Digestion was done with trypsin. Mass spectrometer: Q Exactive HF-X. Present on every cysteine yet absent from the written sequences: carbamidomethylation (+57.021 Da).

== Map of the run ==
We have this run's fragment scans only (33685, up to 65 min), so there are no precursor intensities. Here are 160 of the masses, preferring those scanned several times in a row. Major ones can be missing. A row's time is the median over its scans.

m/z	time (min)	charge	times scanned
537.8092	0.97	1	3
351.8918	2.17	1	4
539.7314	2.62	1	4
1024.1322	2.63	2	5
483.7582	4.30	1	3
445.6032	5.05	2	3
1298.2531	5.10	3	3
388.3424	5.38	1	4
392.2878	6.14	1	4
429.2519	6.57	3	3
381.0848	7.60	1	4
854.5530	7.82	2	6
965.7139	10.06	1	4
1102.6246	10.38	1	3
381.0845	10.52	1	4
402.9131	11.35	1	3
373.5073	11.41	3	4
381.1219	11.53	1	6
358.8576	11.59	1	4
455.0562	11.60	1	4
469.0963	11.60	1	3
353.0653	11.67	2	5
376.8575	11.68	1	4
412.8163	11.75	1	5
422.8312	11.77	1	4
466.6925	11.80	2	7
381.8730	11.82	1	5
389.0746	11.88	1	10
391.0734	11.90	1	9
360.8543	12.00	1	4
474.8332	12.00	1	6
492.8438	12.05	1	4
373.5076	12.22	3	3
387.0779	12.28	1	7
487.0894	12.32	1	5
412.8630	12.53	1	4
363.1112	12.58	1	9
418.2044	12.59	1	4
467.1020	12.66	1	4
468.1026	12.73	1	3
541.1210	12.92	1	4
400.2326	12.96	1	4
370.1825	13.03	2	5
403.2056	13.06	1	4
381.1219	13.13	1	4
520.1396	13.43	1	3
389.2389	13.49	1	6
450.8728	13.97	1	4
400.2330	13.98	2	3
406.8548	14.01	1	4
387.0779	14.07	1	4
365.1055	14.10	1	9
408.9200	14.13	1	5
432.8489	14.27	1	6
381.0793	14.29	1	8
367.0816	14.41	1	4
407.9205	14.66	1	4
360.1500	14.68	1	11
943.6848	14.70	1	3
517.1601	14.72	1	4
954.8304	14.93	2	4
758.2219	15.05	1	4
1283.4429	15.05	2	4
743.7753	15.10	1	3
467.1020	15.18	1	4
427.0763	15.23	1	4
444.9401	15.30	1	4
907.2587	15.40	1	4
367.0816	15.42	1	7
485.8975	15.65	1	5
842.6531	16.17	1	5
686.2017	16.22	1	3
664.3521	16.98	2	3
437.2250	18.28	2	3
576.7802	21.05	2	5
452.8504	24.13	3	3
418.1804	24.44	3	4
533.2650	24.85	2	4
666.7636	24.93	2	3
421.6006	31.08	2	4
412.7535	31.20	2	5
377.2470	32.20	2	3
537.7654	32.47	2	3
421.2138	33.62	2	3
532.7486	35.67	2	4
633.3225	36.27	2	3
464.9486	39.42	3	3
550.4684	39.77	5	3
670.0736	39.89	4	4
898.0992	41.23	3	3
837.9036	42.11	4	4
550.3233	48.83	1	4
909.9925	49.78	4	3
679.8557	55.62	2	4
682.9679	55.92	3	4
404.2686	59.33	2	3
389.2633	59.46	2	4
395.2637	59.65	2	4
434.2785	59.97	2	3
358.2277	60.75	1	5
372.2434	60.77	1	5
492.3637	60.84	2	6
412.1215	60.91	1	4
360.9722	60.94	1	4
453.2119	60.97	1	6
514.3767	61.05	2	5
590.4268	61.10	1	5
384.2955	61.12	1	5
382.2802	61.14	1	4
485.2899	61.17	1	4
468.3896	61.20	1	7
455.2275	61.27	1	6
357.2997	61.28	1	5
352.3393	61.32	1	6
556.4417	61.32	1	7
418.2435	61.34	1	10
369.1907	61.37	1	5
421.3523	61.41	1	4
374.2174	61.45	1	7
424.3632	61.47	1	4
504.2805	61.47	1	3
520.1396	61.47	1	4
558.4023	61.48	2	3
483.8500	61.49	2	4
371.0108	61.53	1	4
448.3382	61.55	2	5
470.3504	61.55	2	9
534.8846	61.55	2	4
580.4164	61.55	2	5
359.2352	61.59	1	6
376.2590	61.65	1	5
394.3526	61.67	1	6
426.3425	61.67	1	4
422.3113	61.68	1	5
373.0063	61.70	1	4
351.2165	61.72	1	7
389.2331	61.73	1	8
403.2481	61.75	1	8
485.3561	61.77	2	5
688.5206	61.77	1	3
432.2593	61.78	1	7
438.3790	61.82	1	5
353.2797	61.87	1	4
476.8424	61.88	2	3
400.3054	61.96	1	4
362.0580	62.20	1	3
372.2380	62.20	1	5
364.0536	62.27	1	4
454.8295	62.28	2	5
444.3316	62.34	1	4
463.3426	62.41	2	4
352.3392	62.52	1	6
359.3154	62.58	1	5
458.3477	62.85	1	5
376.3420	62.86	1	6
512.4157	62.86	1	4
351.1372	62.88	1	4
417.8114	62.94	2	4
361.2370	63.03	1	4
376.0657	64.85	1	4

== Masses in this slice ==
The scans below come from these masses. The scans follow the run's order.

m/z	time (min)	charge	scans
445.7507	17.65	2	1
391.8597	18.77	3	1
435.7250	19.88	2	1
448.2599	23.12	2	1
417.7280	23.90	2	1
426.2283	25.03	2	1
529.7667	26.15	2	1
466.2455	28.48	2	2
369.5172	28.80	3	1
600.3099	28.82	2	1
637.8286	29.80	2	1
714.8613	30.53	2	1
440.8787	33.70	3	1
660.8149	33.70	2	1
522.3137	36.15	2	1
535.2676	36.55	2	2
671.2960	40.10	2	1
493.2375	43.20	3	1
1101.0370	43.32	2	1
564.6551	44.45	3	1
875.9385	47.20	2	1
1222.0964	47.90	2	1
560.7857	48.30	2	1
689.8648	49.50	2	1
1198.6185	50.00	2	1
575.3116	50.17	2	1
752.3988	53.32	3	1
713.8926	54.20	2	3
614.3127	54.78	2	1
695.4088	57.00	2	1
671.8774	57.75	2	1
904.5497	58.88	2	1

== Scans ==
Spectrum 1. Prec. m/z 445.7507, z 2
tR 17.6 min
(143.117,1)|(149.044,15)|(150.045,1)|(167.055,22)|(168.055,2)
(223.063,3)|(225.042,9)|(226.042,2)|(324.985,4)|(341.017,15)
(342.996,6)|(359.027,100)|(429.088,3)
Best candidate: AVQVTTGSK
Assignment confidence: weak, 60%
Assigned peaks:
(143.117,1) <a2>|(149.044,15) <?>|(150.045,1) <?>|(167.055,22) <?>|(168.055,2) <?>
(223.063,3) <?>|(225.042,9) <?>|(226.042,2) <?>|(324.985,4) <?>|(341.017,15) <?>
(342.996,6) <?>|(359.027,100) <?>|(429.088,3) <?>

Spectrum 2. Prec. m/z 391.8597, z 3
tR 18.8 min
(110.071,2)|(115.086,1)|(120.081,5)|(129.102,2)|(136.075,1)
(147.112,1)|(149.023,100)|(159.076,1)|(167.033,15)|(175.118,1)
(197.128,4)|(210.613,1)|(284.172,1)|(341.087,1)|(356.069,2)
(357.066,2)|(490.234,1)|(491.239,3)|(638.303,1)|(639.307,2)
Best candidate: QLDANNAYHK
Assignment confidence: weak, 60%
Assigned peaks:
(110.071,2) <H immonium>|(115.086,1) <?>|(120.081,5) <?>|(129.102,2) <y1-H2O>|(136.075,1) <Y immonium>
(147.112,1) <y1>|(149.023,100) <?>|(159.076,1) <?>|(167.033,15) <?>|(175.118,1) <?>
(197.128,4) <?>|(210.613,1) <?>|(284.172,1) <y2>|(341.087,1) <?>|(356.069,2) <?>
(357.066,2) <?>|(490.234,1) <?>|(491.239,3) <?>|(638.303,1) <?>|(639.307,2) <?>

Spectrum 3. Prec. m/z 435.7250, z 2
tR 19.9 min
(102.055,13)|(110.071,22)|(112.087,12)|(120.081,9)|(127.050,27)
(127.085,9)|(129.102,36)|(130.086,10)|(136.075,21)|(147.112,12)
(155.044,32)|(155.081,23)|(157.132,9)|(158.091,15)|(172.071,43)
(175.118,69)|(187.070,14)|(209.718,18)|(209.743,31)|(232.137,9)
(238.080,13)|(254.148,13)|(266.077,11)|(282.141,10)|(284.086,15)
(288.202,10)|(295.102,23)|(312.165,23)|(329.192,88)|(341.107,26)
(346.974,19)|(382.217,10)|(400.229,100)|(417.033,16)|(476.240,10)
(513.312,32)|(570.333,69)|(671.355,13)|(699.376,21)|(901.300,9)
Best candidate: GNEGLAPGR
Assignment confidence: very strong, 99%
Assigned peaks:
(102.055,13) <E immonium>|(110.071,22) <?>|(112.087,12) <R-NH3 immonium>|(120.081,9) <?>|(127.050,27) <?>
(127.085,9) <int PG-CO>|(129.102,36) <?>|(130.086,10) <?>|(136.075,21) <?>|(147.112,12) <?>
(155.044,32) <b2-NH3>|(155.081,23) <int PG>|(157.132,9) <?>|(158.091,15) <y1-NH3>|(172.071,43) <b2>
(175.118,69) <y1>|(187.070,14) <int EG>|(209.718,18) <?>|(209.743,31) <?>|(232.137,9) <y2>
(238.080,13) <?>|(254.148,13) <?>|(266.077,11) <?>|(282.141,10) <?>|(284.086,15) <b3-NH3>
(288.202,10) <?>|(295.102,23) <?>|(312.165,23) <y3-NH3>|(329.192,88) <y3>|(341.107,26) <b4-NH3>
(346.974,19) <?>|(382.217,10) <y4-H2O>|(400.229,100) <y4>|(417.033,16) <?>|(476.240,10) <?>
(513.312,32) <y5>|(570.333,69) <y6>|(671.355,13) <?>|(699.376,21) <y7>|(901.300,9) <?>

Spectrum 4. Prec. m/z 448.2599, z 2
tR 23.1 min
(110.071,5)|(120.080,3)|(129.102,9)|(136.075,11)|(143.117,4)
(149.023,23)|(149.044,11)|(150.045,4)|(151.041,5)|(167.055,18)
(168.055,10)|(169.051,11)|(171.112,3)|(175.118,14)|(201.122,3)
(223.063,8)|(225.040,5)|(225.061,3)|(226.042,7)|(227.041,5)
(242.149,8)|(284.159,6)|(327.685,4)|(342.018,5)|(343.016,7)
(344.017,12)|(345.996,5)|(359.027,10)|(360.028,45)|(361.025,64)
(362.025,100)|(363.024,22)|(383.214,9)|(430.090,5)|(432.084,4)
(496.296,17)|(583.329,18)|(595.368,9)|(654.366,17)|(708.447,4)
Best candidate: AGLASLHAR
Assignment confidence: very strong, 99%
Assigned peaks:
(110.071,5) <H immonium>|(120.080,3) <?>|(129.102,9) <?>|(136.075,11) <?>|(143.117,4) <?>
(149.023,23) <?>|(149.044,11) <?>|(150.045,4) <?>|(151.041,5) <?>|(167.055,18) <?>
(168.055,10) <?>|(169.051,11) <?>|(171.112,3) <?>|(175.118,14) <y1>|(201.122,3) <?>
(223.063,8) <?>|(225.040,5) <?>|(225.061,3) <?>|(226.042,7) <?>|(227.041,5) <?>
(242.149,8) <b3>|(284.159,6) <?>|(327.685,4) <y6(2+)>|(342.018,5) <?>|(343.016,7) <?>
(344.017,12) <?>|(345.996,5) <?>|(359.027,10) <?>|(360.028,45) <?>|(361.025,64) <?>
(362.025,100) <?>|(363.024,22) <?>|(383.214,9) <y3>|(430.090,5) <?>|(432.084,4) <?>
(496.296,17) <y4>|(583.329,18) <y5>|(595.368,9) <?>|(654.366,17) <y6>|(708.447,4) <?>

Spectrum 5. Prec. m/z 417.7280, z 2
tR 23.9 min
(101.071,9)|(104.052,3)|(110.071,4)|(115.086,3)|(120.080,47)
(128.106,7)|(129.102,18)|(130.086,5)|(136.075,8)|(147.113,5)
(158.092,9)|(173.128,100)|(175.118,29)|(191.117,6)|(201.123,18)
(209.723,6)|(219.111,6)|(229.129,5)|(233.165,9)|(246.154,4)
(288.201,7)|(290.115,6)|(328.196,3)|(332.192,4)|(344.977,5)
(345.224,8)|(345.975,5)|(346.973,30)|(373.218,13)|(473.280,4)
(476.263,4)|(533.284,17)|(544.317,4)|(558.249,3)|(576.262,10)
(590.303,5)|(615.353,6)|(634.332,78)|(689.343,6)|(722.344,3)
Best candidate: TVTGMVAR
Assignment confidence: very strong, 99%
Assigned peaks:
(101.071,9) <?>|(104.052,3) <M immonium>|(110.071,4) <?>|(115.086,3) <?>|(120.080,47) <?>
(128.106,7) <?>|(129.102,18) <?>|(130.086,5) <?>|(136.075,8) <?>|(147.113,5) <?>
(158.092,9) <y1-NH3>|(173.128,100) <a2>|(175.118,29) <y1>|(191.117,6) <?>|(201.123,18) <b2>
(209.723,6) <?>|(219.111,6) <?>|(229.129,5) <y2-NH3>|(233.165,9) <?>|(246.154,4) <y2>
(288.201,7) <?>|(290.115,6) <int TGM>|(328.196,3) <y3-NH3>|(332.192,4) <?>|(344.977,5) <?>
(345.224,8) <y3>|(345.975,5) <?>|(346.973,30) <?>|(373.218,13) <?>|(473.280,4) <?>
(476.263,4) <y4>|(533.284,17) <y5>|(544.317,4) <?>|(558.249,3) <?>|(576.262,10) <?>
(590.303,5) <?>|(615.353,6) <?>|(634.332,78) <y6>|(689.343,6) <?>|(722.344,3) <?>

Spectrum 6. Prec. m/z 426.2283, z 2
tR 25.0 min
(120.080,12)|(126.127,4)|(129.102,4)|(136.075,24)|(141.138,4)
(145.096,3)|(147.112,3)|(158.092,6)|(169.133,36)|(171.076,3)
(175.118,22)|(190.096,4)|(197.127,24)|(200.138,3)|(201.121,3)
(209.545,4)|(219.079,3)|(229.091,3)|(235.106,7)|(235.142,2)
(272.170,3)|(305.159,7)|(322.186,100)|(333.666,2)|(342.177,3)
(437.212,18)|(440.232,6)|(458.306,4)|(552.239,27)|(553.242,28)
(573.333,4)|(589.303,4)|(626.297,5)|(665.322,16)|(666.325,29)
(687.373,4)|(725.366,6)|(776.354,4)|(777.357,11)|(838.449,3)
Best candidate: unassigned

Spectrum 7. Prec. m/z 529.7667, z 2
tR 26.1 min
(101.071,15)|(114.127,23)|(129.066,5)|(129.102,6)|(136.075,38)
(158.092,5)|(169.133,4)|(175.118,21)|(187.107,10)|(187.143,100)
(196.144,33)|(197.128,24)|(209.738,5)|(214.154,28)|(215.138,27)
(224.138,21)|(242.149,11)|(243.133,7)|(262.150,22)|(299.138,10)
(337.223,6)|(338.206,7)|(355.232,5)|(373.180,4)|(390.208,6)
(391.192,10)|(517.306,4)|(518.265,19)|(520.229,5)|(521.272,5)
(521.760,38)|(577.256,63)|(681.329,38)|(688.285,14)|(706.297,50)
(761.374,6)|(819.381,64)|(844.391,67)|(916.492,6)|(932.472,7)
Best candidate: TLYYQNTR
Assignment confidence: very strong, 99%
Assigned peaks:
(101.071,15) <Q immonium>|(114.127,23) <?>|(129.066,5) <?>|(129.102,6) <?>|(136.075,38) <Y immonium>
(158.092,5) <y1-NH3>|(169.133,4) <?>|(175.118,21) <y1>|(187.107,10) <?>|(187.143,100) <a2>
(196.144,33) <?>|(197.128,24) <b2-H2O>|(209.738,5) <?>|(214.154,28) <?>|(215.138,27) <b2>
(224.138,21) <?>|(242.149,11) <?>|(243.133,7) <?>|(262.150,22) <?>|(299.138,10) <?>
(337.223,6) <?>|(338.206,7) <?>|(355.232,5) <?>|(373.180,4) <y3-NH3>|(390.208,6) <y3>
(391.192,10) <?>|(517.306,4) <?>|(518.265,19) <y4>|(520.229,5) <?>|(521.272,5) <?>
(521.760,38) <?>|(577.256,63) <?>|(681.329,38) <y5>|(688.285,14) <?>|(706.297,50) <?>
(761.374,6) <?>|(819.381,64) <?>|(844.391,67) <y6>|(916.492,6) <?>|(932.472,7) <?>

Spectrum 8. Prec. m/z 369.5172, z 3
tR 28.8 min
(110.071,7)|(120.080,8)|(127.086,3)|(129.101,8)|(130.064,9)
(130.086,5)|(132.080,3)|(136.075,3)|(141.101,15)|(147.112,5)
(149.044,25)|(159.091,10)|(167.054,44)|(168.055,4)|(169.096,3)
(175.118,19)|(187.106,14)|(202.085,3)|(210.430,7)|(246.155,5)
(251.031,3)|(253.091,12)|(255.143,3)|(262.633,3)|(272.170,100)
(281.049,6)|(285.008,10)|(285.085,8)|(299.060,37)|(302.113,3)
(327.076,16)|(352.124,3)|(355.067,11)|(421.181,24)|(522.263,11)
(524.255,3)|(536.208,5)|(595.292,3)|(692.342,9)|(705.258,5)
Best candidate: IWDPAHDPR
Assignment confidence: very strong, 99%
Assigned peaks:
(110.071,7) <H immonium>|(120.080,8) <?>|(127.086,3) <?>|(129.101,8) <?>|(130.064,9) <?>
(130.086,5) <?>|(132.080,3) <?>|(136.075,3) <?>|(141.101,15) <?>|(147.112,5) <?>
(149.044,25) <?>|(159.091,10) <W immonium>|(167.054,44) <?>|(168.055,4) <?>|(169.096,3) <?>
(175.118,19) <y1>|(187.106,14) <?>|(202.085,3) <?>|(210.430,7) <?>|(246.155,5) <?>
(251.031,3) <?>|(253.091,12) <?>|(255.143,3) <y2-NH3>|(262.633,3) <y4(2+)>|(272.170,100) <y2>
(281.049,6) <?>|(285.008,10) <?>|(285.085,8) <?>|(299.060,37) <?>|(302.113,3) <?>
(327.076,16) <?>|(352.124,3) <?>|(355.067,11) <?>|(421.181,24) <int DPAH>|(522.263,11) <?>
(524.255,3) <y4>|(536.208,5) <?>|(595.292,3) <y5>|(692.342,9) <y6>|(705.258,5) <?>

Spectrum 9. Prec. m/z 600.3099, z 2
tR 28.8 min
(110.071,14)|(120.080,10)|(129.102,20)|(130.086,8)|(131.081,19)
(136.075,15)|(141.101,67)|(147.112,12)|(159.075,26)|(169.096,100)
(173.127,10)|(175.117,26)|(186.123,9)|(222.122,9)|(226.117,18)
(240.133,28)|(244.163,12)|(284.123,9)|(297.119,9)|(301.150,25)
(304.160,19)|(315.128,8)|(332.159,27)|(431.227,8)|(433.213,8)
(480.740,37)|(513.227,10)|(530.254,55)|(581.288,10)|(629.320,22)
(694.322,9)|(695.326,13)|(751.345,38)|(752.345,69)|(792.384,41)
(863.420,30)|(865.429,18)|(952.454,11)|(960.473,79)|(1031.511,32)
Best candidate: APAPAYVPEER
Assignment confidence: strong, 90%
Assigned peaks:
(110.071,14) <?>|(120.080,10) <?>|(129.102,20) <?>|(130.086,8) <?>|(131.081,19) <?>
(136.075,15) <Y immonium>|(141.101,67) <a2>|(147.112,12) <?>|(159.075,26) <?>|(169.096,100) <b2>
(173.127,10) <?>|(175.117,26) <y1>|(186.123,9) <?>|(222.122,9) <b3-H2O>|(226.117,18) <?>
(240.133,28) <b3>|(244.163,12) <?>|(284.123,9) <?>|(297.119,9) <?>|(301.150,25) <?>
(304.160,19) <y2>|(315.128,8) <?>|(332.159,27) <int PAY>|(431.227,8) <int PAYV>|(433.213,8) <?>
(480.740,37) <y8(2+)>|(513.227,10) <y4-NH3>|(530.254,55) <y4>|(581.288,10) <?>|(629.320,22) <y5>
(694.322,9) <?>|(695.326,13) <?>|(751.345,38) <?>|(752.345,69) <?>|(792.384,41) <y6>
(863.420,30) <y7>|(865.429,18) <?>|(952.454,11) <?>|(960.473,79) <y8>|(1031.511,32) <y9>

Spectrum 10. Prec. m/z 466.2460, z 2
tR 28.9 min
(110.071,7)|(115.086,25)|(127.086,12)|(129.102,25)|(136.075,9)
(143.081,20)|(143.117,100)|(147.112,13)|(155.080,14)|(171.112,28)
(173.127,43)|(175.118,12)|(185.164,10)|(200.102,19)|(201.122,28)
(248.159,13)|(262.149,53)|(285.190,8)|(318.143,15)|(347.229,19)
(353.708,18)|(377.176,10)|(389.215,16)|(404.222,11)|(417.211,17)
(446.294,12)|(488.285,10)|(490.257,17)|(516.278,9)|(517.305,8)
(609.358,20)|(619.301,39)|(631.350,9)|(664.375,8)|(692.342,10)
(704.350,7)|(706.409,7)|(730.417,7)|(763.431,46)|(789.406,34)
Best candidate: AAGLEIDSR
Assignment confidence: very strong, 99%
Assigned peaks:
(110.071,7) <?>|(115.086,25) <a2>|(127.086,12) <?>|(129.102,25) <?>|(136.075,9) <?>
(143.081,20) <b2>|(143.117,100) <?>|(147.112,13) <?>|(155.080,14) <?>|(171.112,28) <?>
(173.127,43) <?>|(175.118,12) <y1>|(185.164,10) <?>|(200.102,19) <b3>|(201.122,28) <?>
(248.159,13) <?>|(262.149,53) <y2>|(285.190,8) <?>|(318.143,15) <?>|(347.229,19) <?>
(353.708,18) <?>|(377.176,10) <y3>|(389.215,16) <?>|(404.222,11) <?>|(417.211,17) <?>
(446.294,12) <?>|(488.285,10) <?>|(490.257,17) <y4>|(516.278,9) <?>|(517.305,8) <?>
(609.358,20) <?>|(619.301,39) <y5>|(631.350,9) <?>|(664.375,8) <?>|(692.342,10) <?>
(704.350,7) <?>|(706.409,7) <?>|(730.417,7) <?>|(763.431,46) <?>|(789.406,34) <y7>

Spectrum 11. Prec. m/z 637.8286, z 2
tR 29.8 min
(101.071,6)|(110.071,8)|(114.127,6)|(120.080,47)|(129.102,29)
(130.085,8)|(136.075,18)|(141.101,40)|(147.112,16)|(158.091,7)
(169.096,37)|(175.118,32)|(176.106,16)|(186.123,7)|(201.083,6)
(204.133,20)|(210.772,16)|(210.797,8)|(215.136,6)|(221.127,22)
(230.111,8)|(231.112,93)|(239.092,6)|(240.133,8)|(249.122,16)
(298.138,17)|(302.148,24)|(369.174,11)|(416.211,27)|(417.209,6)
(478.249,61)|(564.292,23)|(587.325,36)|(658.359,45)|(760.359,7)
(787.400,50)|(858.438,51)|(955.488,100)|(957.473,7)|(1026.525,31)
Best candidate: FTAPAEAGQNIR
Assignment confidence: very strong, 99%
Assigned peaks:
(101.071,6) <Q immonium>|(110.071,8) <?>|(114.127,6) <?>|(120.080,47) <F immonium>|(129.102,29) <?>
(130.085,8) <?>|(136.075,18) <?>|(141.101,40) <int AP-CO>|(147.112,16) <?>|(158.091,7) <y1-NH3>
(169.096,37) <int AP>|(175.118,32) <y1>|(176.106,16) <?>|(186.123,7) <?>|(201.083,6) <?>
(204.133,20) <?>|(210.772,16) <?>|(210.797,8) <?>|(215.136,6) <?>|(221.127,22) <a2>
(230.111,8) <?>|(231.112,93) <b2-H2O>|(239.092,6) <?>|(240.133,8) <int APA>|(249.122,16) <b2>
(298.138,17) <int PAE>|(302.148,24) <b3-H2O>|(369.174,11) <int APAE>|(416.211,27) <?>|(417.209,6) <b4>
(478.249,61) <y9(2+)>|(564.292,23) <y11(2+)>|(587.325,36) <y5>|(658.359,45) <y6>|(760.359,7) <?>
(787.400,50) <y7>|(858.438,51) <y8>|(955.488,100) <y9>|(957.473,7) <?>|(1026.525,31) <y10>

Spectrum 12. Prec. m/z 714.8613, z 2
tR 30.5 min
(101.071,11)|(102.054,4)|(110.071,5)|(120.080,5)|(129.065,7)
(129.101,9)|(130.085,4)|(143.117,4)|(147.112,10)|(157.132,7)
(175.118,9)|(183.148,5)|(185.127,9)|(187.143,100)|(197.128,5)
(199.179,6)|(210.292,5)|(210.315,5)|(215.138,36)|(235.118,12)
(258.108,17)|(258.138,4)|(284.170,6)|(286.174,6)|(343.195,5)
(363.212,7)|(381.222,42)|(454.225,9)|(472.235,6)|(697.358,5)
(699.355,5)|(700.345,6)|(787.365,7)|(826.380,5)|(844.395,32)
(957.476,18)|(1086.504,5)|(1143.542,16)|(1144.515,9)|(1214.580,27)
Best candidate: TIAGEIGSSTMPHK
Assignment confidence: very strong, 99%
Assigned peaks:
(101.071,11) <int AG-CO>|(102.054,4) <E immonium>|(110.071,5) <H immonium>|(120.080,5) <?>|(129.065,7) <int AG>
(129.101,9) <y1-H2O>|(130.085,4) <y1-NH3>|(143.117,4) <?>|(147.112,10) <y1>|(157.132,7) <int IA-CO>
(175.118,9) <?>|(183.148,5) <?>|(185.127,9) <int IA>|(187.143,100) <a2>|(197.128,5) <b2-H2O>
(199.179,6) <?>|(210.292,5) <?>|(210.315,5) <?>|(215.138,36) <b2>|(235.118,12) <int PH>
(258.108,17) <int AGE>|(258.138,4) <?>|(284.170,6) <y2>|(286.174,6) <b3>|(343.195,5) <b4>
(363.212,7) <y3-H2O>|(381.222,42) <y3>|(454.225,9) <b5-H2O>|(472.235,6) <b5>|(697.358,5) <?>
(699.355,5) <?>|(700.345,6) <y6>|(787.365,7) <y7>|(826.380,5) <y8-H2O>|(844.395,32) <y8>
(957.476,18) <y9>|(1086.504,5) <?>|(1143.542,16) <y11>|(1144.515,9) <?>|(1214.580,27) <y12>

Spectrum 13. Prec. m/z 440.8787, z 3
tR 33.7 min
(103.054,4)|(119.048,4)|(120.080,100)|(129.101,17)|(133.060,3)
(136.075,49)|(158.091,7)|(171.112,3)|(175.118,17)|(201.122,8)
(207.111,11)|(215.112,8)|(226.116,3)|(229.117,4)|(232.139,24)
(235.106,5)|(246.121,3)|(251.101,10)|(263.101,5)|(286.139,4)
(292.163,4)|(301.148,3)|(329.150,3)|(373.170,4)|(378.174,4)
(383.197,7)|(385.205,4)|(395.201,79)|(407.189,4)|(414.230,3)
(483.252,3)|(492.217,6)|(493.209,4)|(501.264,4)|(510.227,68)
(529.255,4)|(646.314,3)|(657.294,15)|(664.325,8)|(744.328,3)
Best candidate: YKDLGSFDYGR
Assignment confidence: moderate, 65%
Also possible: YKDIGSFDYGR [very weak, 35%]
Assigned peaks for the leading candidate:
(103.054,4) <?>|(119.048,4) <?>|(120.080,100) <F immonium>|(129.101,17) <?>|(133.060,3) <?>
(136.075,49) <Y immonium>|(158.091,7) <y1-NH3>|(171.112,3) <int LG>|(175.118,17) <y1>|(201.122,8) <int DL-CO>
(207.111,11) <int SF-CO>|(215.112,8) <y2-NH3>|(226.116,3) <?>|(229.117,4) <int DL>|(232.139,24) <y2>
(235.106,5) <int SF>|(246.121,3) <?>|(251.101,10) <?>|(263.101,5) <int FD>|(286.139,4) <int DLG>
(292.163,4) <b2>|(301.148,3) <?>|(329.150,3) <y5(2+)>|(373.170,4) <int DLGS>|(378.174,4) <y3-NH3>
(383.197,7) <?>|(385.205,4) <?>|(395.201,79) <y3>|(407.189,4) <b3>|(414.230,3) <int KDLG>
(483.252,3) <?>|(492.217,6) <y4-H2O>|(493.209,4) <?>|(501.264,4) <?>|(510.227,68) <y4>
(529.255,4) <?>|(646.314,3) <b6-H2O>|(657.294,15) <y5>|(664.325,8) <b6>|(744.328,3) <y6>

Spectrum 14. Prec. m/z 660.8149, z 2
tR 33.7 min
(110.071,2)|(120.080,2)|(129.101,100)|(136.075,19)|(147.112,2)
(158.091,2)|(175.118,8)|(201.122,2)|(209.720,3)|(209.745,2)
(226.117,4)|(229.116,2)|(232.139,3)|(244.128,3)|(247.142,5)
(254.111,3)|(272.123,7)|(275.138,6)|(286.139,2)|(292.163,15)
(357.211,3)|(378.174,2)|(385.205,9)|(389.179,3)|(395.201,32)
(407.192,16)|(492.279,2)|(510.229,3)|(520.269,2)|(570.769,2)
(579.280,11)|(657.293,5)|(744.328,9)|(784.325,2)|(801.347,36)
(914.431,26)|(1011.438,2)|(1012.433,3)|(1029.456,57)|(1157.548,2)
Best candidate: YKDLGSFDYGR
Assignment confidence: moderate, 65%
Also possible: YKDIGSFDYGR [very weak, 35%]
Assigned peaks for the leading candidate:
(110.071,2) <?>|(120.080,2) <F immonium>|(129.101,100) <?>|(136.075,19) <Y immonium>|(147.112,2) <?>
(158.091,2) <y1-NH3>|(175.118,8) <y1>|(201.122,2) <int DL-CO>|(209.720,3) <?>|(209.745,2) <?>
(226.117,4) <?>|(229.116,2) <int DL>|(232.139,3) <y2>|(244.128,3) <int KD>|(247.142,5) <?>
(254.111,3) <?>|(272.123,7) <?>|(275.138,6) <b2-NH3>|(286.139,2) <int DLG>|(292.163,15) <b2>
(357.211,3) <int KDL>|(378.174,2) <y3-NH3>|(385.205,9) <?>|(389.179,3) <b3-H2O>|(395.201,32) <y3>
(407.192,16) <b3>|(492.279,2) <a4>|(510.229,3) <y4>|(520.269,2) <b4>|(570.769,2) <y10-NH3(2+)>
(579.280,11) <y10(2+)>|(657.293,5) <y5>|(744.328,9) <y6>|(784.325,2) <y7-NH3>|(801.347,36) <y7>
(914.431,26) <y8>|(1011.438,2) <y9-H2O>|(1012.433,3) <y9-NH3>|(1029.456,57) <y9>|(1157.548,2) <y10>

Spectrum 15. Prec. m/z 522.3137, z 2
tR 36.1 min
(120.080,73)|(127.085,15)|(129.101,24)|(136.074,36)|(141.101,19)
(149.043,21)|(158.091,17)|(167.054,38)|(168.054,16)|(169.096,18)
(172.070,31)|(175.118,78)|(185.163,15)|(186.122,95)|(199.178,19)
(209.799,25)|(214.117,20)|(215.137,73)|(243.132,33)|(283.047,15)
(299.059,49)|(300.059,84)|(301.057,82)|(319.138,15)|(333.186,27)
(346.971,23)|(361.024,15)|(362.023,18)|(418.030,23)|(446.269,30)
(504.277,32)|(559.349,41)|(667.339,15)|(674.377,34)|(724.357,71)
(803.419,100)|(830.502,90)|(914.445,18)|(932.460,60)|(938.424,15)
Best candidate: NVGTTLLVAR
Assignment confidence: weak, 60%
Assigned peaks:
(120.080,73) <?>|(127.085,15) <?>|(129.101,24) <?>|(136.074,36) <?>|(141.101,19) <?>
(149.043,21) <?>|(158.091,17) <y1-NH3>|(167.054,38) <?>|(168.054,16) <?>|(169.096,18) <?>
(172.070,31) <?>|(175.118,78) <y1>|(185.163,15) <?>|(186.122,95) <a2>|(199.178,19) <?>
(209.799,25) <?>|(214.117,20) <b2>|(215.137,73) <?>|(243.132,33) <?>|(283.047,15) <?>
(299.059,49) <?>|(300.059,84) <?>|(301.057,82) <?>|(319.138,15) <?>|(333.186,27) <?>
(346.971,23) <?>|(361.024,15) <?>|(362.023,18) <?>|(418.030,23) <?>|(446.269,30) <?>
(504.277,32) <?>|(559.349,41) <?>|(667.339,15) <?>|(674.377,34) <?>|(724.357,71) <?>
(803.419,100) <?>|(830.502,90) <y8>|(914.445,18) <?>|(932.460,60) <?>|(938.424,15) <?>

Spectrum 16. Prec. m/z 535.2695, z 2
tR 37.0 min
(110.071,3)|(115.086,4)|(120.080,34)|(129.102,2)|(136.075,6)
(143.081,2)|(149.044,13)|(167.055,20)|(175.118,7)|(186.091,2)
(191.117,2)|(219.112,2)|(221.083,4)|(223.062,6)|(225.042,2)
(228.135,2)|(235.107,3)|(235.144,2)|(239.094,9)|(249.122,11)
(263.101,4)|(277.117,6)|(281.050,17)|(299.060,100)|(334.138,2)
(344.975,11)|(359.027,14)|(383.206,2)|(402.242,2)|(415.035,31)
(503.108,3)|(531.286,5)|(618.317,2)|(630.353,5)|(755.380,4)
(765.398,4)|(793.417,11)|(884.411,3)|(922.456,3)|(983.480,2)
Best candidate: FEYVENLR
Assignment confidence: very strong, 99%
Assigned peaks:
(110.071,3) <?>|(115.086,4) <?>|(120.080,34) <F immonium>|(129.102,2) <?>|(136.075,6) <Y immonium>
(143.081,2) <?>|(149.044,13) <?>|(167.055,20) <?>|(175.118,7) <y1>|(186.091,2) <?>
(191.117,2) <?>|(219.112,2) <?>|(221.083,4) <?>|(223.062,6) <?>|(225.042,2) <?>
(228.135,2) <?>|(235.107,3) <?>|(235.144,2) <?>|(239.094,9) <?>|(249.122,11) <a2>
(263.101,4) <?>|(277.117,6) <b2>|(281.050,17) <?>|(299.060,100) <?>|(334.138,2) <?>
(344.975,11) <?>|(359.027,14) <?>|(383.206,2) <?>|(402.242,2) <y3>|(415.035,31) <?>
(503.108,3) <?>|(531.286,5) <y4>|(618.317,2) <?>|(630.353,5) <y5>|(755.380,4) <?>
(765.398,4) <?>|(793.417,11) <y6>|(884.411,3) <?>|(922.456,3) <y7>|(983.480,2) <?>

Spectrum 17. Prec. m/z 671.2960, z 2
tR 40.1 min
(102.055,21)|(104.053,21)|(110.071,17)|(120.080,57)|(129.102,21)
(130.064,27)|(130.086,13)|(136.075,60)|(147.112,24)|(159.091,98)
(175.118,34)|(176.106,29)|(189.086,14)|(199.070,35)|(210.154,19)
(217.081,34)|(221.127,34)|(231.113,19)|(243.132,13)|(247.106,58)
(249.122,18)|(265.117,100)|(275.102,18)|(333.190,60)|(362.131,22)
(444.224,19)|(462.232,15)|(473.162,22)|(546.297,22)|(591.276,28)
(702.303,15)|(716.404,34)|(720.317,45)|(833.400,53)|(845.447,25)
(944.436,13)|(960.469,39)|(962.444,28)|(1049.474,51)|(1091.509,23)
Best candidate: EYSELEEEWK
Assignment confidence: very strong, 99%
Assigned peaks:
(102.055,21) <a1>|(104.053,21) <?>|(110.071,17) <?>|(120.080,57) <?>|(129.102,21) <y1-H2O>
(130.064,27) <?>|(130.086,13) <y1-NH3>|(136.075,60) <Y immonium>|(147.112,24) <y1>|(159.091,98) <W immonium>
(175.118,34) <?>|(176.106,29) <?>|(189.086,14) <int SE-CO>|(199.070,35) <int SE-H2O>|(210.154,19) <?>
(217.081,34) <int SE>|(221.127,34) <?>|(231.113,19) <?>|(243.132,13) <int EL>|(247.106,58) <?>
(249.122,18) <?>|(265.117,100) <a2>|(275.102,18) <b2-H2O>|(333.190,60) <y2>|(362.131,22) <b3-H2O>
(444.224,19) <y3-H2O>|(462.232,15) <y3>|(473.162,22) <?>|(546.297,22) <?>|(591.276,28) <y4>
(702.303,15) <y5-H2O>|(716.404,34) <?>|(720.317,45) <y5>|(833.400,53) <y6>|(845.447,25) <?>
(944.436,13) <y7-H2O>|(960.469,39) <?>|(962.444,28) <y7>|(1049.474,51) <y8>|(1091.509,23) <?>

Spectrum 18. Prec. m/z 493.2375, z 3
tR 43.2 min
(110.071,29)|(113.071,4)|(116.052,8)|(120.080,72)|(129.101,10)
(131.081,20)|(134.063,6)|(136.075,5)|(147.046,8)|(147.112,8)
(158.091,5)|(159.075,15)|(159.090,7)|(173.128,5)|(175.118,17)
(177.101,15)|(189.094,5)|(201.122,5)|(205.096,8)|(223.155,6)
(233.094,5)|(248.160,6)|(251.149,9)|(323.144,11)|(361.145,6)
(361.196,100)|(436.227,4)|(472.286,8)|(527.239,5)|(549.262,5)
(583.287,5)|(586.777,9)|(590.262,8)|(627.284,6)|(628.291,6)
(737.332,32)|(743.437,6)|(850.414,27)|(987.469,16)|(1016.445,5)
Best candidate: TGFGQHLFNDWR
Assignment confidence: very strong, 99%
Assigned peaks:
(110.071,29) <H immonium>|(113.071,4) <?>|(116.052,8) <?>|(120.080,72) <F immonium>|(129.101,10) <?>
(131.081,20) <a2>|(134.063,6) <?>|(136.075,5) <?>|(147.046,8) <?>|(147.112,8) <?>
(158.091,5) <y1-NH3>|(159.075,15) <b2>|(159.090,7) <W immonium>|(173.128,5) <?>|(175.118,17) <y1>
(177.101,15) <int GF-CO>|(189.094,5) <?>|(201.122,5) <?>|(205.096,8) <int GF>|(223.155,6) <int HL-CO>
(233.094,5) <?>|(248.160,6) <?>|(251.149,9) <int HL>|(323.144,11) <int GQH>|(361.145,6) <?>
(361.196,100) <y2>|(436.227,4) <int GQHL>|(472.286,8) <?>|(527.239,5) <?>|(549.262,5) <y8-H2O(2+)>
(583.287,5) <?>|(586.777,9) <y9(2+)>|(590.262,8) <y4>|(627.284,6) <?>|(628.291,6) <?>
(737.332,32) <y5>|(743.437,6) <?>|(850.414,27) <y6>|(987.469,16) <y7>|(1016.445,5) <?>

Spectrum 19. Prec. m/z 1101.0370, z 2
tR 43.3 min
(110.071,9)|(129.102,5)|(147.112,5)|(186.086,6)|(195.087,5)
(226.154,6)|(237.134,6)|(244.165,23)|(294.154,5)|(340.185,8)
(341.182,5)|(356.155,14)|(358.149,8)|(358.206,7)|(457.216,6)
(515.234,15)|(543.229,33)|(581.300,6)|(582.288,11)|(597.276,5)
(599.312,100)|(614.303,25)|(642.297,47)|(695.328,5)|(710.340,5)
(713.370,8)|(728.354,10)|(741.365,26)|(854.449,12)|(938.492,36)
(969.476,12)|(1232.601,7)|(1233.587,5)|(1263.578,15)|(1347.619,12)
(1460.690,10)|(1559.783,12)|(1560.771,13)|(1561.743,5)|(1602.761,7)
Best candidate: GQYGHVVIDMYPLEPGSNPK
Assignment confidence: very strong, 99%
Assigned peaks:
(110.071,9) <H immonium>|(129.102,5) <y1-H2O>|(147.112,5) <y1>|(186.086,6) <b2>|(195.087,5) <int GH>
(226.154,6) <y2-H2O>|(237.134,6) <int HV>|(244.165,23) <y2>|(294.154,5) <int GHV>|(340.185,8) <int PLE>
(341.182,5) <y3-NH3>|(356.155,14) <int PGSN>|(358.149,8) <int YGH>|(358.206,7) <y3>|(457.216,6) <int YGHV>
(515.234,15) <a5>|(543.229,33) <b5>|(581.300,6) <y6-H2O>|(582.288,11) <y6-NH3>|(597.276,5) <?>
(599.312,100) <y6>|(614.303,25) <a6>|(642.297,47) <b6>|(695.328,5) <?>|(710.340,5) <y7-H2O>
(713.370,8) <a7>|(728.354,10) <y7>|(741.365,26) <b7>|(854.449,12) <b8>|(938.492,36) <y9>
(969.476,12) <b9>|(1232.601,7) <y11>|(1233.587,5) <?>|(1263.578,15) <b11>|(1347.619,12) <y12>
(1460.690,10) <?>|(1559.783,12) <y14>|(1560.771,13) <?>|(1561.743,5) <?>|(1602.761,7) <b14>

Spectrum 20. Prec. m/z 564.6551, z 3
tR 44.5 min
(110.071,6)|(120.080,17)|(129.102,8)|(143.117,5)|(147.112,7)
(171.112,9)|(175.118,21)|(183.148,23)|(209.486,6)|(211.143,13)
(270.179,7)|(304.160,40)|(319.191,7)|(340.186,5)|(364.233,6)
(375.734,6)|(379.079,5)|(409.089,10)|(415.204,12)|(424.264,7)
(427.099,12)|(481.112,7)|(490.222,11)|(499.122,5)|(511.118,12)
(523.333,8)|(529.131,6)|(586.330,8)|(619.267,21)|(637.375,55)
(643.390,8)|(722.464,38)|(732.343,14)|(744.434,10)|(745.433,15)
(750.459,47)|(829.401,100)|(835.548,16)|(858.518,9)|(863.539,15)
Best candidate: GRPIVNLLPLEADER
Assignment confidence: very strong, 99%
Assigned peaks:
(110.071,6) <?>|(120.080,17) <?>|(129.102,8) <?>|(143.117,5) <?>|(147.112,7) <?>
(171.112,9) <?>|(175.118,21) <y1>|(183.148,23) <int PI-CO>|(209.486,6) <?>|(211.143,13) <int PI>
(270.179,7) <?>|(304.160,40) <y2>|(319.191,7) <b6(2+)>|(340.186,5) <int PLE>|(364.233,6) <?>
(375.734,6) <b7(2+)>|(379.079,5) <?>|(409.089,10) <?>|(415.204,12) <y7(2+)>|(424.264,7) <b4>
(427.099,12) <?>|(481.112,7) <?>|(490.222,11) <y4>|(499.122,5) <?>|(511.118,12) <?>
(523.333,8) <b5>|(529.131,6) <?>|(586.330,8) <?>|(619.267,21) <y5>|(637.375,55) <b6>
(643.390,8) <?>|(722.464,38) <a7>|(732.343,14) <y6>|(744.434,10) <?>|(745.433,15) <?>
(750.459,47) <b7>|(829.401,100) <y7>|(835.548,16) <a8>|(858.518,9) <?>|(863.539,15) <b8>

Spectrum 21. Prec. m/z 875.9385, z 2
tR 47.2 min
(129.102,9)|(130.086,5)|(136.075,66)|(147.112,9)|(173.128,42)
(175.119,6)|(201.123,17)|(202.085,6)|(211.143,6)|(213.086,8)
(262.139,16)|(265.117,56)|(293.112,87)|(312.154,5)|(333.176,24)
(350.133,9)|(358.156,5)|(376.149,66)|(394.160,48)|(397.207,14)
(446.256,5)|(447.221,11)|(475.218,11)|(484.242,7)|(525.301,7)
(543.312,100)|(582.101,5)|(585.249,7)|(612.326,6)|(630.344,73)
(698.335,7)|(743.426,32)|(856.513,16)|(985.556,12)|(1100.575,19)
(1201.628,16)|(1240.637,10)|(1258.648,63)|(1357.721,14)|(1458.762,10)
Best candidate: YETVGTDELLSPLADK
Assignment confidence: very strong, 99%
Assigned peaks:
(129.102,9) <y1-H2O>|(130.086,5) <y1-NH3>|(136.075,66) <Y immonium>|(147.112,9) <y1>|(173.128,42) <int TV-CO>
(175.119,6) <?>|(201.123,17) <int TV>|(202.085,6) <?>|(211.143,6) <int PL>|(213.086,8) <?>
(262.139,16) <y2>|(265.117,56) <a2>|(293.112,87) <b2>|(312.154,5) <?>|(333.176,24) <y3>
(350.133,9) <?>|(358.156,5) <?>|(376.149,66) <b3-H2O>|(394.160,48) <b3>|(397.207,14) <int PLAD>
(446.256,5) <y4>|(447.221,11) <?>|(475.218,11) <b4-H2O>|(484.242,7) <?>|(525.301,7) <y5-H2O>
(543.312,100) <y5>|(582.101,5) <?>|(585.249,7) <?>|(612.326,6) <?>|(630.344,73) <y6>
(698.335,7) <?>|(743.426,32) <y7>|(856.513,16) <y8>|(985.556,12) <y9>|(1100.575,19) <y10>
(1201.628,16) <y11>|(1240.637,10) <y12-H2O>|(1258.648,63) <y12>|(1357.721,14) <y13>|(1458.762,10) <y14>

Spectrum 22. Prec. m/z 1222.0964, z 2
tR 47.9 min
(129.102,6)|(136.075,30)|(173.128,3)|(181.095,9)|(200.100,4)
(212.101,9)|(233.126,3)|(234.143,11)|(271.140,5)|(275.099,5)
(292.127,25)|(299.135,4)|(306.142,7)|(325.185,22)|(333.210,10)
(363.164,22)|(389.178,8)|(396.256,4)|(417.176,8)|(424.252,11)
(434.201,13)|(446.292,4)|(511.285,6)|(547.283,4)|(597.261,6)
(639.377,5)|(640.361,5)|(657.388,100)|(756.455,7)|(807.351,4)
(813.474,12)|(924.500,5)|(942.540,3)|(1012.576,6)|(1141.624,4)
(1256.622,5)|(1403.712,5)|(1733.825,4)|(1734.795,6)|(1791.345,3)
Best candidate: YQAAYLNSEFDEAQGVPNLVSK
Assignment confidence: very strong, 99%
Assigned peaks:
(129.102,6) <y1-H2O>|(136.075,30) <Y immonium>|(173.128,3) <?>|(181.095,9) <?>|(200.100,4) <int QA>
(212.101,9) <int PN>|(233.126,3) <?>|(234.143,11) <y2>|(271.140,5) <int QAA>|(275.099,5) <b2-NH3>
(292.127,25) <b2>|(299.135,4) <?>|(306.142,7) <int AAY>|(325.185,22) <int PNL>|(333.210,10) <y3>
(363.164,22) <b3>|(389.178,8) <?>|(396.256,4) <?>|(417.176,8) <b4-NH3>|(424.252,11) <int VPNL>
(434.201,13) <b4>|(446.292,4) <y4>|(511.285,6) <int PNLVS>|(547.283,4) <?>|(597.261,6) <b5>
(639.377,5) <y6-H2O>|(640.361,5) <y6-NH3>|(657.388,100) <y6>|(756.455,7) <y7>|(807.351,4) <b7-NH3>
(813.474,12) <y8>|(924.500,5) <y9-NH3>|(942.540,3) <?>|(1012.576,6) <y10>|(1141.624,4) <y11>
(1256.622,5) <?>|(1403.712,5) <y13>|(1733.825,4) <y16>|(1734.795,6) <?>|(1791.345,3) <?>

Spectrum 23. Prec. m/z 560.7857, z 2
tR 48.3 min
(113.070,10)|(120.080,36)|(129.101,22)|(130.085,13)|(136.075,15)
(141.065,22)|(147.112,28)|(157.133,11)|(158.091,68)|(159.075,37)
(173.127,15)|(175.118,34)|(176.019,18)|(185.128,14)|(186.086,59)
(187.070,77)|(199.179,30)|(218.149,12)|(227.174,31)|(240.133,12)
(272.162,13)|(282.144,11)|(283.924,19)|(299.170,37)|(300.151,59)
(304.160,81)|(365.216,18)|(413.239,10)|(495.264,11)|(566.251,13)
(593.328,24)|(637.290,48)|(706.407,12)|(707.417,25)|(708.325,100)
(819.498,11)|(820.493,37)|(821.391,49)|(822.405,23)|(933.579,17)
Best candidate: DALLAAFDER
Assignment confidence: very strong, 99%
Assigned peaks:
(113.070,10) <?>|(120.080,36) <F immonium>|(129.101,22) <?>|(130.085,13) <?>|(136.075,15) <?>
(141.065,22) <?>|(147.112,28) <?>|(157.133,11) <int AL-CO>|(158.091,68) <y1-NH3>|(159.075,37) <a2>
(173.127,15) <?>|(175.118,34) <y1>|(176.019,18) <?>|(185.128,14) <int AL>|(186.086,59) <?>
(187.070,77) <b2>|(199.179,30) <int LL-CO>|(218.149,12) <?>|(227.174,31) <int LL>|(240.133,12) <?>
(272.162,13) <a3>|(282.144,11) <b3-H2O>|(283.924,19) <?>|(299.170,37) <?>|(300.151,59) <b3>
(304.160,81) <y2>|(365.216,18) <?>|(413.239,10) <b4>|(495.264,11) <?>|(566.251,13) <y4>
(593.328,24) <?>|(637.290,48) <y5>|(706.407,12) <?>|(707.417,25) <?>|(708.325,100) <y6>
(819.498,11) <?>|(820.493,37) <?>|(821.391,49) <?>|(822.405,23) <?>|(933.579,17) <?>
Likely also present: NAILIVEFAK, 2+, precursor 559.33. Ions: y1 147.112 | b2 186.086 | y2 218.149 | b3 299.170 | y3 365.216 | y5 593.328 | y6 706.407 | y7 819.498

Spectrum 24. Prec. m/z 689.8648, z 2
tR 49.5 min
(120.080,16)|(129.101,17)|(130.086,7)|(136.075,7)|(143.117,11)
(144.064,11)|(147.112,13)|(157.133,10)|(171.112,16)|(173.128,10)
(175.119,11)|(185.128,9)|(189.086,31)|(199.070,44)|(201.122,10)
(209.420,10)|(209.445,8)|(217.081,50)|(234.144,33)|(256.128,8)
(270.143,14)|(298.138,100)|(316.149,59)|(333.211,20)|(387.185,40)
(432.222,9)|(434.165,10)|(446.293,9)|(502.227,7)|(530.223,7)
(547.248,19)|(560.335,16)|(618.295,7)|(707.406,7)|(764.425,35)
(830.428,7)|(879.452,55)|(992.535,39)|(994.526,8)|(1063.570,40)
Best candidate: DTVALDGFNLVSK
Assignment confidence: very strong, 99%
Assigned peaks:
(120.080,16) <F immonium>|(129.101,17) <y1-H2O>|(130.086,7) <y1-NH3>|(136.075,7) <?>|(143.117,11) <int VA-CO>
(144.064,11) <?>|(147.112,13) <y1>|(157.133,10) <int AL-CO>|(171.112,16) <int VA>|(173.128,10) <int TV-CO>
(175.119,11) <?>|(185.128,9) <int AL>|(189.086,31) <a2>|(199.070,44) <b2-H2O>|(201.122,10) <int TV>
(209.420,10) <?>|(209.445,8) <?>|(217.081,50) <b2>|(234.144,33) <y2>|(256.128,8) <?>
(270.143,14) <?>|(298.138,100) <b3-H2O>|(316.149,59) <b3>|(333.211,20) <y3>|(387.185,40) <b4>
(432.222,9) <int GFNL>|(434.165,10) <int DGFN>|(446.293,9) <y4>|(502.227,7) <?>|(530.223,7) <?>
(547.248,19) <?>|(560.335,16) <y5>|(618.295,7) <?>|(707.406,7) <y6>|(764.425,35) <y7>
(830.428,7) <?>|(879.452,55) <y8>|(992.535,39) <y9>|(994.526,8) <?>|(1063.570,40) <y10>

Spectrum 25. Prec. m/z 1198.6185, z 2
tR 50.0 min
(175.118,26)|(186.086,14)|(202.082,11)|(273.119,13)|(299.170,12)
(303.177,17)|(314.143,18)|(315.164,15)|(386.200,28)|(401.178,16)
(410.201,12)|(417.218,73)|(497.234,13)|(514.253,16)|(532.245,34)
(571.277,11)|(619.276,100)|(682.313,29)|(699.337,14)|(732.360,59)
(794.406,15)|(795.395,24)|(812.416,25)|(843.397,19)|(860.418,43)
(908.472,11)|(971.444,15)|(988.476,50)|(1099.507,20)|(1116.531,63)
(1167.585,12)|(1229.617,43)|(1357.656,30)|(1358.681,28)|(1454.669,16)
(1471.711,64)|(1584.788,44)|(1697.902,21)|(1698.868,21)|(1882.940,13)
Best candidate: ISNAQGQLLNQLQQQLSDNQR
Assignment confidence: very strong, 99%
Assigned peaks:
(175.118,26) <y1>|(186.086,14) <int NA>|(202.082,11) <int SN>|(273.119,13) <int SNA>|(299.170,12) <int GQL>
(303.177,17) <y2>|(314.143,18) <int NAQ>|(315.164,15) <b3>|(386.200,28) <b4>|(401.178,16) <int SNAQ>
(410.201,12) <?>|(417.218,73) <y3>|(497.234,13) <b5-NH3>|(514.253,16) <b5>|(532.245,34) <y4>
(571.277,11) <b6>|(619.276,100) <y5>|(682.313,29) <b7-NH3>|(699.337,14) <b7>|(732.360,59) <y6>
(794.406,15) <b8-H2O>|(795.395,24) <b8-NH3>|(812.416,25) <b8>|(843.397,19) <y7-NH3>|(860.418,43) <y7>
(908.472,11) <b9-NH3>|(971.444,15) <y8-NH3>|(988.476,50) <y8>|(1099.507,20) <y9-NH3>|(1116.531,63) <y9>
(1167.585,12) <b11>|(1229.617,43) <y10>|(1357.656,30) <y11>|(1358.681,28) <?>|(1454.669,16) <y12-NH3>
(1471.711,64) <y12>|(1584.788,44) <y13>|(1697.902,21) <y14>|(1698.868,21) <?>|(1882.940,13) <y16>

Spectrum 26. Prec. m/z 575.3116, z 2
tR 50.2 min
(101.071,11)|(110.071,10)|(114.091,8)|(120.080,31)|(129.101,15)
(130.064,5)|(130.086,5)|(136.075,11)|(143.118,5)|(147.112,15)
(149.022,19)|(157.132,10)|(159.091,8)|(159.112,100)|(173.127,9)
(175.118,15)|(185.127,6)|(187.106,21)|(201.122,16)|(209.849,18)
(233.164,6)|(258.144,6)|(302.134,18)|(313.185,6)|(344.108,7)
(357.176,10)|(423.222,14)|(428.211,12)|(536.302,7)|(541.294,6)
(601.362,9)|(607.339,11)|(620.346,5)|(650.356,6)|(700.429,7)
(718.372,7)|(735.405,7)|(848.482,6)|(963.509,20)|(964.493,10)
Best candidate: SVDLQALFEK
Assignment confidence: very strong, 99%
Assigned peaks:
(101.071,11) <Q immonium>|(110.071,10) <?>|(114.091,8) <?>|(120.080,31) <F immonium>|(129.101,15) <y1-H2O>
(130.064,5) <?>|(130.086,5) <y1-NH3>|(136.075,11) <?>|(143.118,5) <?>|(147.112,15) <y1>
(149.022,19) <?>|(157.132,10) <int AL-CO>|(159.091,8) <?>|(159.112,100) <a2>|(173.127,9) <?>
(175.118,15) <?>|(185.127,6) <int AL>|(187.106,21) <b2>|(201.122,16) <?>|(209.849,18) <?>
(233.164,6) <?>|(258.144,6) <y2-H2O>|(302.134,18) <b3>|(313.185,6) <int LQA>|(344.108,7) <?>
(357.176,10) <int DLQ>|(423.222,14) <y3>|(428.211,12) <int DLQA>|(536.302,7) <y4>|(541.294,6) <?>
(601.362,9) <?>|(607.339,11) <y5>|(620.346,5) <?>|(650.356,6) <?>|(700.429,7) <?>
(718.372,7) <y6-NH3>|(735.405,7) <y6>|(848.482,6) <y7>|(963.509,20) <y8>|(964.493,10) <?>

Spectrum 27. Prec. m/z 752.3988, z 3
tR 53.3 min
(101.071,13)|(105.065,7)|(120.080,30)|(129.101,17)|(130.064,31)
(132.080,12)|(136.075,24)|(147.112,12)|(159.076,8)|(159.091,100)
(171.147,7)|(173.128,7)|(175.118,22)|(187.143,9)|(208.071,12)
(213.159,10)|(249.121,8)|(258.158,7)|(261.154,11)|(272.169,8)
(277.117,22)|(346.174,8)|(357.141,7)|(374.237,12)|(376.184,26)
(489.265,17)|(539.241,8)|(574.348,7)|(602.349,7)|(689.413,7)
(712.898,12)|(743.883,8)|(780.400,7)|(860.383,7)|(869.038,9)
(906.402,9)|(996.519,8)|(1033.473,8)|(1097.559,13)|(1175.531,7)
Best candidate: FEVLIPSDGSITSGYTTIINK
Assignment confidence: strong, 90%
Assigned peaks:
(101.071,13) <?>|(105.065,7) <?>|(120.080,30) <F immonium>|(129.101,17) <y1-H2O>|(130.064,31) <?>
(132.080,12) <?>|(136.075,24) <Y immonium>|(147.112,12) <y1>|(159.076,8) <?>|(159.091,100) <?>
(171.147,7) <?>|(173.128,7) <?>|(175.118,22) <?>|(187.143,9) <?>|(208.071,12) <?>
(213.159,10) <?>|(249.121,8) <a2>|(258.158,7) <?>|(261.154,11) <y2>|(272.169,8) <?>
(277.117,22) <b2>|(346.174,8) <?>|(357.141,7) <?>|(374.237,12) <y3>|(376.184,26) <b3>
(489.265,17) <b4>|(539.241,8) <?>|(574.348,7) <?>|(602.349,7) <b5>|(689.413,7) <y6>
(712.898,12) <?>|(743.883,8) <?>|(780.400,7) <?>|(860.383,7) <?>|(869.038,9) <?>
(906.402,9) <?>|(996.519,8) <y9>|(1033.473,8) <?>|(1097.559,13) <?>|(1175.531,7) <?>

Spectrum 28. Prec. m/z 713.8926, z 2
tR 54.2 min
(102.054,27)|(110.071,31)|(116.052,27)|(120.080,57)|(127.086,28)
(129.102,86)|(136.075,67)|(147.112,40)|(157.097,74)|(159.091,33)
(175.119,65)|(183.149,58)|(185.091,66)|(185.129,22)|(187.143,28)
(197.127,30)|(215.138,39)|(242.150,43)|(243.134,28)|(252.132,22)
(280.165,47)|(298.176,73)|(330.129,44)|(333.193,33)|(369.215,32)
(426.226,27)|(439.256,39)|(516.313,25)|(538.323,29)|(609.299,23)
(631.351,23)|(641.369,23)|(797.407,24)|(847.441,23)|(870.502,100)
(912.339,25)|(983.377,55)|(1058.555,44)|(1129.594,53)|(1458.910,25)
Best candidate: SPIAGMPVLEVWK
Assignment confidence: very strong, 99%
Assigned peaks:
(102.054,27) <E immonium>|(110.071,31) <?>|(116.052,27) <?>|(120.080,57) <?>|(127.086,28) <?>
(129.102,86) <y1-H2O>|(136.075,67) <?>|(147.112,40) <y1>|(157.097,74) <a2>|(159.091,33) <W immonium>
(175.119,65) <?>|(183.149,58) <?>|(185.091,66) <b2>|(185.129,22) <?>|(187.143,28) <?>
(197.127,30) <?>|(215.138,39) <?>|(242.150,43) <int IAG>|(243.134,28) <?>|(252.132,22) <?>
(280.165,47) <b3-H2O>|(298.176,73) <b3>|(330.129,44) <?>|(333.193,33) <y2>|(369.215,32) <b4>
(426.226,27) <b5>|(439.256,39) <int PVLE>|(516.313,25) <?>|(538.323,29) <int PVLEV>|(609.299,23) <?>
(631.351,23) <?>|(641.369,23) <?>|(797.407,24) <?>|(847.441,23) <?>|(870.502,100) <y7>
(912.339,25) <?>|(983.377,55) <?>|(1058.555,44) <y9>|(1129.594,53) <y10>|(1458.910,25) <?>

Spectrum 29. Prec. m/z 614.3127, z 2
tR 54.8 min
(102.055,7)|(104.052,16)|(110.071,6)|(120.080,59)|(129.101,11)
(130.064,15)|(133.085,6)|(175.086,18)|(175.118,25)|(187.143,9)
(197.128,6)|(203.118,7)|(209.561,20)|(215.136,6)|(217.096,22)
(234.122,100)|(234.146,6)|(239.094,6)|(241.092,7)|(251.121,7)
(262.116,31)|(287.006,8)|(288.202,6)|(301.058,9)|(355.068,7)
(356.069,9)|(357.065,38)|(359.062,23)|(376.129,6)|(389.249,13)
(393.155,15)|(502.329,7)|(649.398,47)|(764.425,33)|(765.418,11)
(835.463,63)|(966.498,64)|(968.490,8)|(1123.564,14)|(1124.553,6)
Best candidate: NFMADFITIR
Assignment confidence: very strong, 99%
Assigned peaks:
(102.055,7) <?>|(104.052,16) <M immonium>|(110.071,6) <?>|(120.080,59) <F immonium>|(129.101,11) <?>
(130.064,15) <?>|(133.085,6) <?>|(175.086,18) <?>|(175.118,25) <y1>|(187.143,9) <int IT-CO>
(197.128,6) <int IT-H2O>|(203.118,7) <?>|(209.561,20) <?>|(215.136,6) <int IT>|(217.096,22) <?>
(234.122,100) <a2>|(234.146,6) <?>|(239.094,6) <?>|(241.092,7) <?>|(251.121,7) <?>
(262.116,31) <b2>|(287.006,8) <?>|(288.202,6) <y2>|(301.058,9) <?>|(355.068,7) <?>
(356.069,9) <?>|(357.065,38) <?>|(359.062,23) <?>|(376.129,6) <b3-NH3>|(389.249,13) <y3>
(393.155,15) <b3>|(502.329,7) <y4>|(649.398,47) <y5>|(764.425,33) <y6>|(765.418,11) <?>
(835.463,63) <y7>|(966.498,64) <y8>|(968.490,8) <?>|(1123.564,14) <?>|(1124.553,6) <?>

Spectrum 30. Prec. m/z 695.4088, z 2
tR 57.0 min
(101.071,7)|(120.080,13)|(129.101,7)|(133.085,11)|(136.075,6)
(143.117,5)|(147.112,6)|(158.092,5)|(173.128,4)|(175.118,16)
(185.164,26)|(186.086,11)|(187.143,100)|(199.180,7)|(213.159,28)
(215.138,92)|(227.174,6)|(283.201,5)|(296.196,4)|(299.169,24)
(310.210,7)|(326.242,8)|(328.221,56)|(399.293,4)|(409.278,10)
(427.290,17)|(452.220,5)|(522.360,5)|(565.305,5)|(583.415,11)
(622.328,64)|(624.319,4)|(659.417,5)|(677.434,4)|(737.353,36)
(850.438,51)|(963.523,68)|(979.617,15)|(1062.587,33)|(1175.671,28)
Best candidate: TILVLLDGLNYR
Assignment confidence: very strong, 99%
Assigned peaks:
(101.071,7) <?>|(120.080,13) <?>|(129.101,7) <?>|(133.085,11) <?>|(136.075,6) <Y immonium>
(143.117,5) <?>|(147.112,6) <?>|(158.092,5) <y1-NH3>|(173.128,4) <?>|(175.118,16) <y1>
(185.164,26) <int LV-CO>|(186.086,11) <?>|(187.143,100) <a2>|(199.180,7) <int IL-CO>|(213.159,28) <int LV>
(215.138,92) <b2>|(227.174,6) <int IL>|(283.201,5) <?>|(296.196,4) <?>|(299.169,24) <?>
(310.210,7) <b3-H2O>|(326.242,8) <int ILV>|(328.221,56) <b3>|(399.293,4) <a4>|(409.278,10) <b4-H2O>
(427.290,17) <b4>|(452.220,5) <y3>|(522.360,5) <b5-H2O>|(565.305,5) <y4>|(583.415,11) <?>
(622.328,64) <y5>|(624.319,4) <?>|(659.417,5) <?>|(677.434,4) <?>|(737.353,36) <y6>
(850.438,51) <y7>|(963.523,68) <y8>|(979.617,15) <?>|(1062.587,33) <y9>|(1175.671,28) <y10>

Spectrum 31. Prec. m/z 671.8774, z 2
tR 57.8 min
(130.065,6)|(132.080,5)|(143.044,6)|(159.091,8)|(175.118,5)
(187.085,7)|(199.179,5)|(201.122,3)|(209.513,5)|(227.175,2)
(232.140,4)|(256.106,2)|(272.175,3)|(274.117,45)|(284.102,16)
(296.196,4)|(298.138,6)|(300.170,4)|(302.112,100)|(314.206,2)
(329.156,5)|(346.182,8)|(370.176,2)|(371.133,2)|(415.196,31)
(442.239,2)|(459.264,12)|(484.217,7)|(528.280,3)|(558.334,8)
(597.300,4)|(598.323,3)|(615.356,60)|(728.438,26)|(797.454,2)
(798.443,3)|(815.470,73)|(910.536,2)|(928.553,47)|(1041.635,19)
Best candidate: DWLLSLGVINGR
Assignment confidence: very strong, 99%
Assigned peaks:
(130.065,6) <?>|(132.080,5) <?>|(143.044,6) <?>|(159.091,8) <W immonium>|(175.118,5) <y1>
(187.085,7) <?>|(199.179,5) <int LL-CO>|(201.122,3) <int LS>|(209.513,5) <?>|(227.175,2) <int LL>
(232.140,4) <y2>|(256.106,2) <?>|(272.175,3) <int WL-CO>|(274.117,45) <a2>|(284.102,16) <b2-H2O>
(296.196,4) <int LLS-H2O>|(298.138,6) <?>|(300.170,4) <int WL>|(302.112,100) <b2>|(314.206,2) <int LLS>
(329.156,5) <y3-NH3>|(346.182,8) <y3>|(370.176,2) <?>|(371.133,2) <?>|(415.196,31) <b3>
(442.239,2) <y4-NH3>|(459.264,12) <y4>|(484.217,7) <?>|(528.280,3) <b4>|(558.334,8) <y5>
(597.300,4) <b5-H2O>|(598.323,3) <y6-NH3>|(615.356,60) <y6>|(728.438,26) <y7>|(797.454,2) <y8-H2O>
(798.443,3) <y8-NH3>|(815.470,73) <y8>|(910.536,2) <y9-H2O>|(928.553,47) <y9>|(1041.635,19) <y10>

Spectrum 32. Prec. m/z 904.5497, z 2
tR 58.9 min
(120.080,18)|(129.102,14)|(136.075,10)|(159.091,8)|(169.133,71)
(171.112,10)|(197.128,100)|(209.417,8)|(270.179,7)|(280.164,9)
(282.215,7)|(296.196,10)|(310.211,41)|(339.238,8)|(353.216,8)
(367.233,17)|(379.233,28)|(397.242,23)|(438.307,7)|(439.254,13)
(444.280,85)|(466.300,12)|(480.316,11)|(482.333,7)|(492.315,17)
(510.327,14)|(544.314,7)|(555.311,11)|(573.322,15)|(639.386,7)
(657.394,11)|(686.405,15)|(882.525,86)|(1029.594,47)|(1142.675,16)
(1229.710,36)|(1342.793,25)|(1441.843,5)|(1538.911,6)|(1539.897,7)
Best candidate: LGVPVISLFPVIEPSLK
Assignment confidence: very strong, 99%
Assigned peaks:
(120.080,18) <F immonium>|(129.102,14) <y1-H2O>|(136.075,10) <?>|(159.091,8) <?>|(169.133,71) <int VP-CO>
(171.112,10) <b2>|(197.128,100) <int VP>|(209.417,8) <?>|(270.179,7) <b3>|(280.164,9) <?>
(282.215,7) <?>|(296.196,10) <int VPV>|(310.211,41) <int PVI>|(339.238,8) <a4>|(353.216,8) <int GVPV>
(367.233,17) <b4>|(379.233,28) <?>|(397.242,23) <int PVIS>|(438.307,7) <a5>|(439.254,13) <int PVIE>
(444.280,85) <y4>|(466.300,12) <b5>|(480.316,11) <?>|(482.333,7) <?>|(492.315,17) <?>
(510.327,14) <int PVISL>|(544.314,7) <?>|(555.311,11) <y5-H2O>|(573.322,15) <y5>|(639.386,7) <?>
(657.394,11) <int PVISLF>|(686.405,15) <y6>|(882.525,86) <y8>|(1029.594,47) <y9>|(1142.675,16) <y10>
(1229.710,36) <y11>|(1342.793,25) <y12>|(1441.843,5) <?>|(1538.911,6) <y14>|(1539.897,7) <?>

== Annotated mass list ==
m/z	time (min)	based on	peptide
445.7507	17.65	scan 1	AVQVTTGSK (uncertain)
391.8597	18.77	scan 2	QLDANNAYHK (uncertain)
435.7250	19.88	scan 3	GNEGLAPGR
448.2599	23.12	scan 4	AGLASLHAR
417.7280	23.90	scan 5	TVTGMVAR
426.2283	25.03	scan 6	unknown
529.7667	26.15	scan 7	TLYYQNTR
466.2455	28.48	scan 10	AAGLEIDSR
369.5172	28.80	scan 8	IWDPAHDPR
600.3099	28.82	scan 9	APAPAYVPEER
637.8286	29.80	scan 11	FTAPAEAGQNIR
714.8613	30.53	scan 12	TIAGEIGSSTMPHK
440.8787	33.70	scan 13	YKDLGSFDYGR (I or L uncertain)
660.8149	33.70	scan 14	YKDLGSFDYGR (I or L uncertain)
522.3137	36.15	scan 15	NVGTTLLVAR (uncertain)
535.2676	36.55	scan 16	FEYVENLR
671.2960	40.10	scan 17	EYSELEEEWK
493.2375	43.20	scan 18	TGFGQHLFNDWR
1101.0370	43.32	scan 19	GQYGHVVIDMYPLEPGSNPK
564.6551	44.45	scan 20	GRPIVNLLPLEADER
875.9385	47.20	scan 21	YETVGTDELLSPLADK
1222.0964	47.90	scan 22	YQAAYLNSEFDEAQGVPNLVSK
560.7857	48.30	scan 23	DALLAAFDER
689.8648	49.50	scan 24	DTVALDGFNLVSK
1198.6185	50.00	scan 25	ISNAQGQLLNQLQQQLSDNQR
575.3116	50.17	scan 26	SVDLQALFEK
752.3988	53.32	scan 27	FEVLIPSDGSITSGYTTIINK
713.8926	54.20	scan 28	SPIAGMPVLEVWK
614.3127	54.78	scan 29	NFMADFITIR
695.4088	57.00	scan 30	TILVLLDGLNYR
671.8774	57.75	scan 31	DWLLSLGVINGR
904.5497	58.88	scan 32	LGVPVISLFPVIEPSLK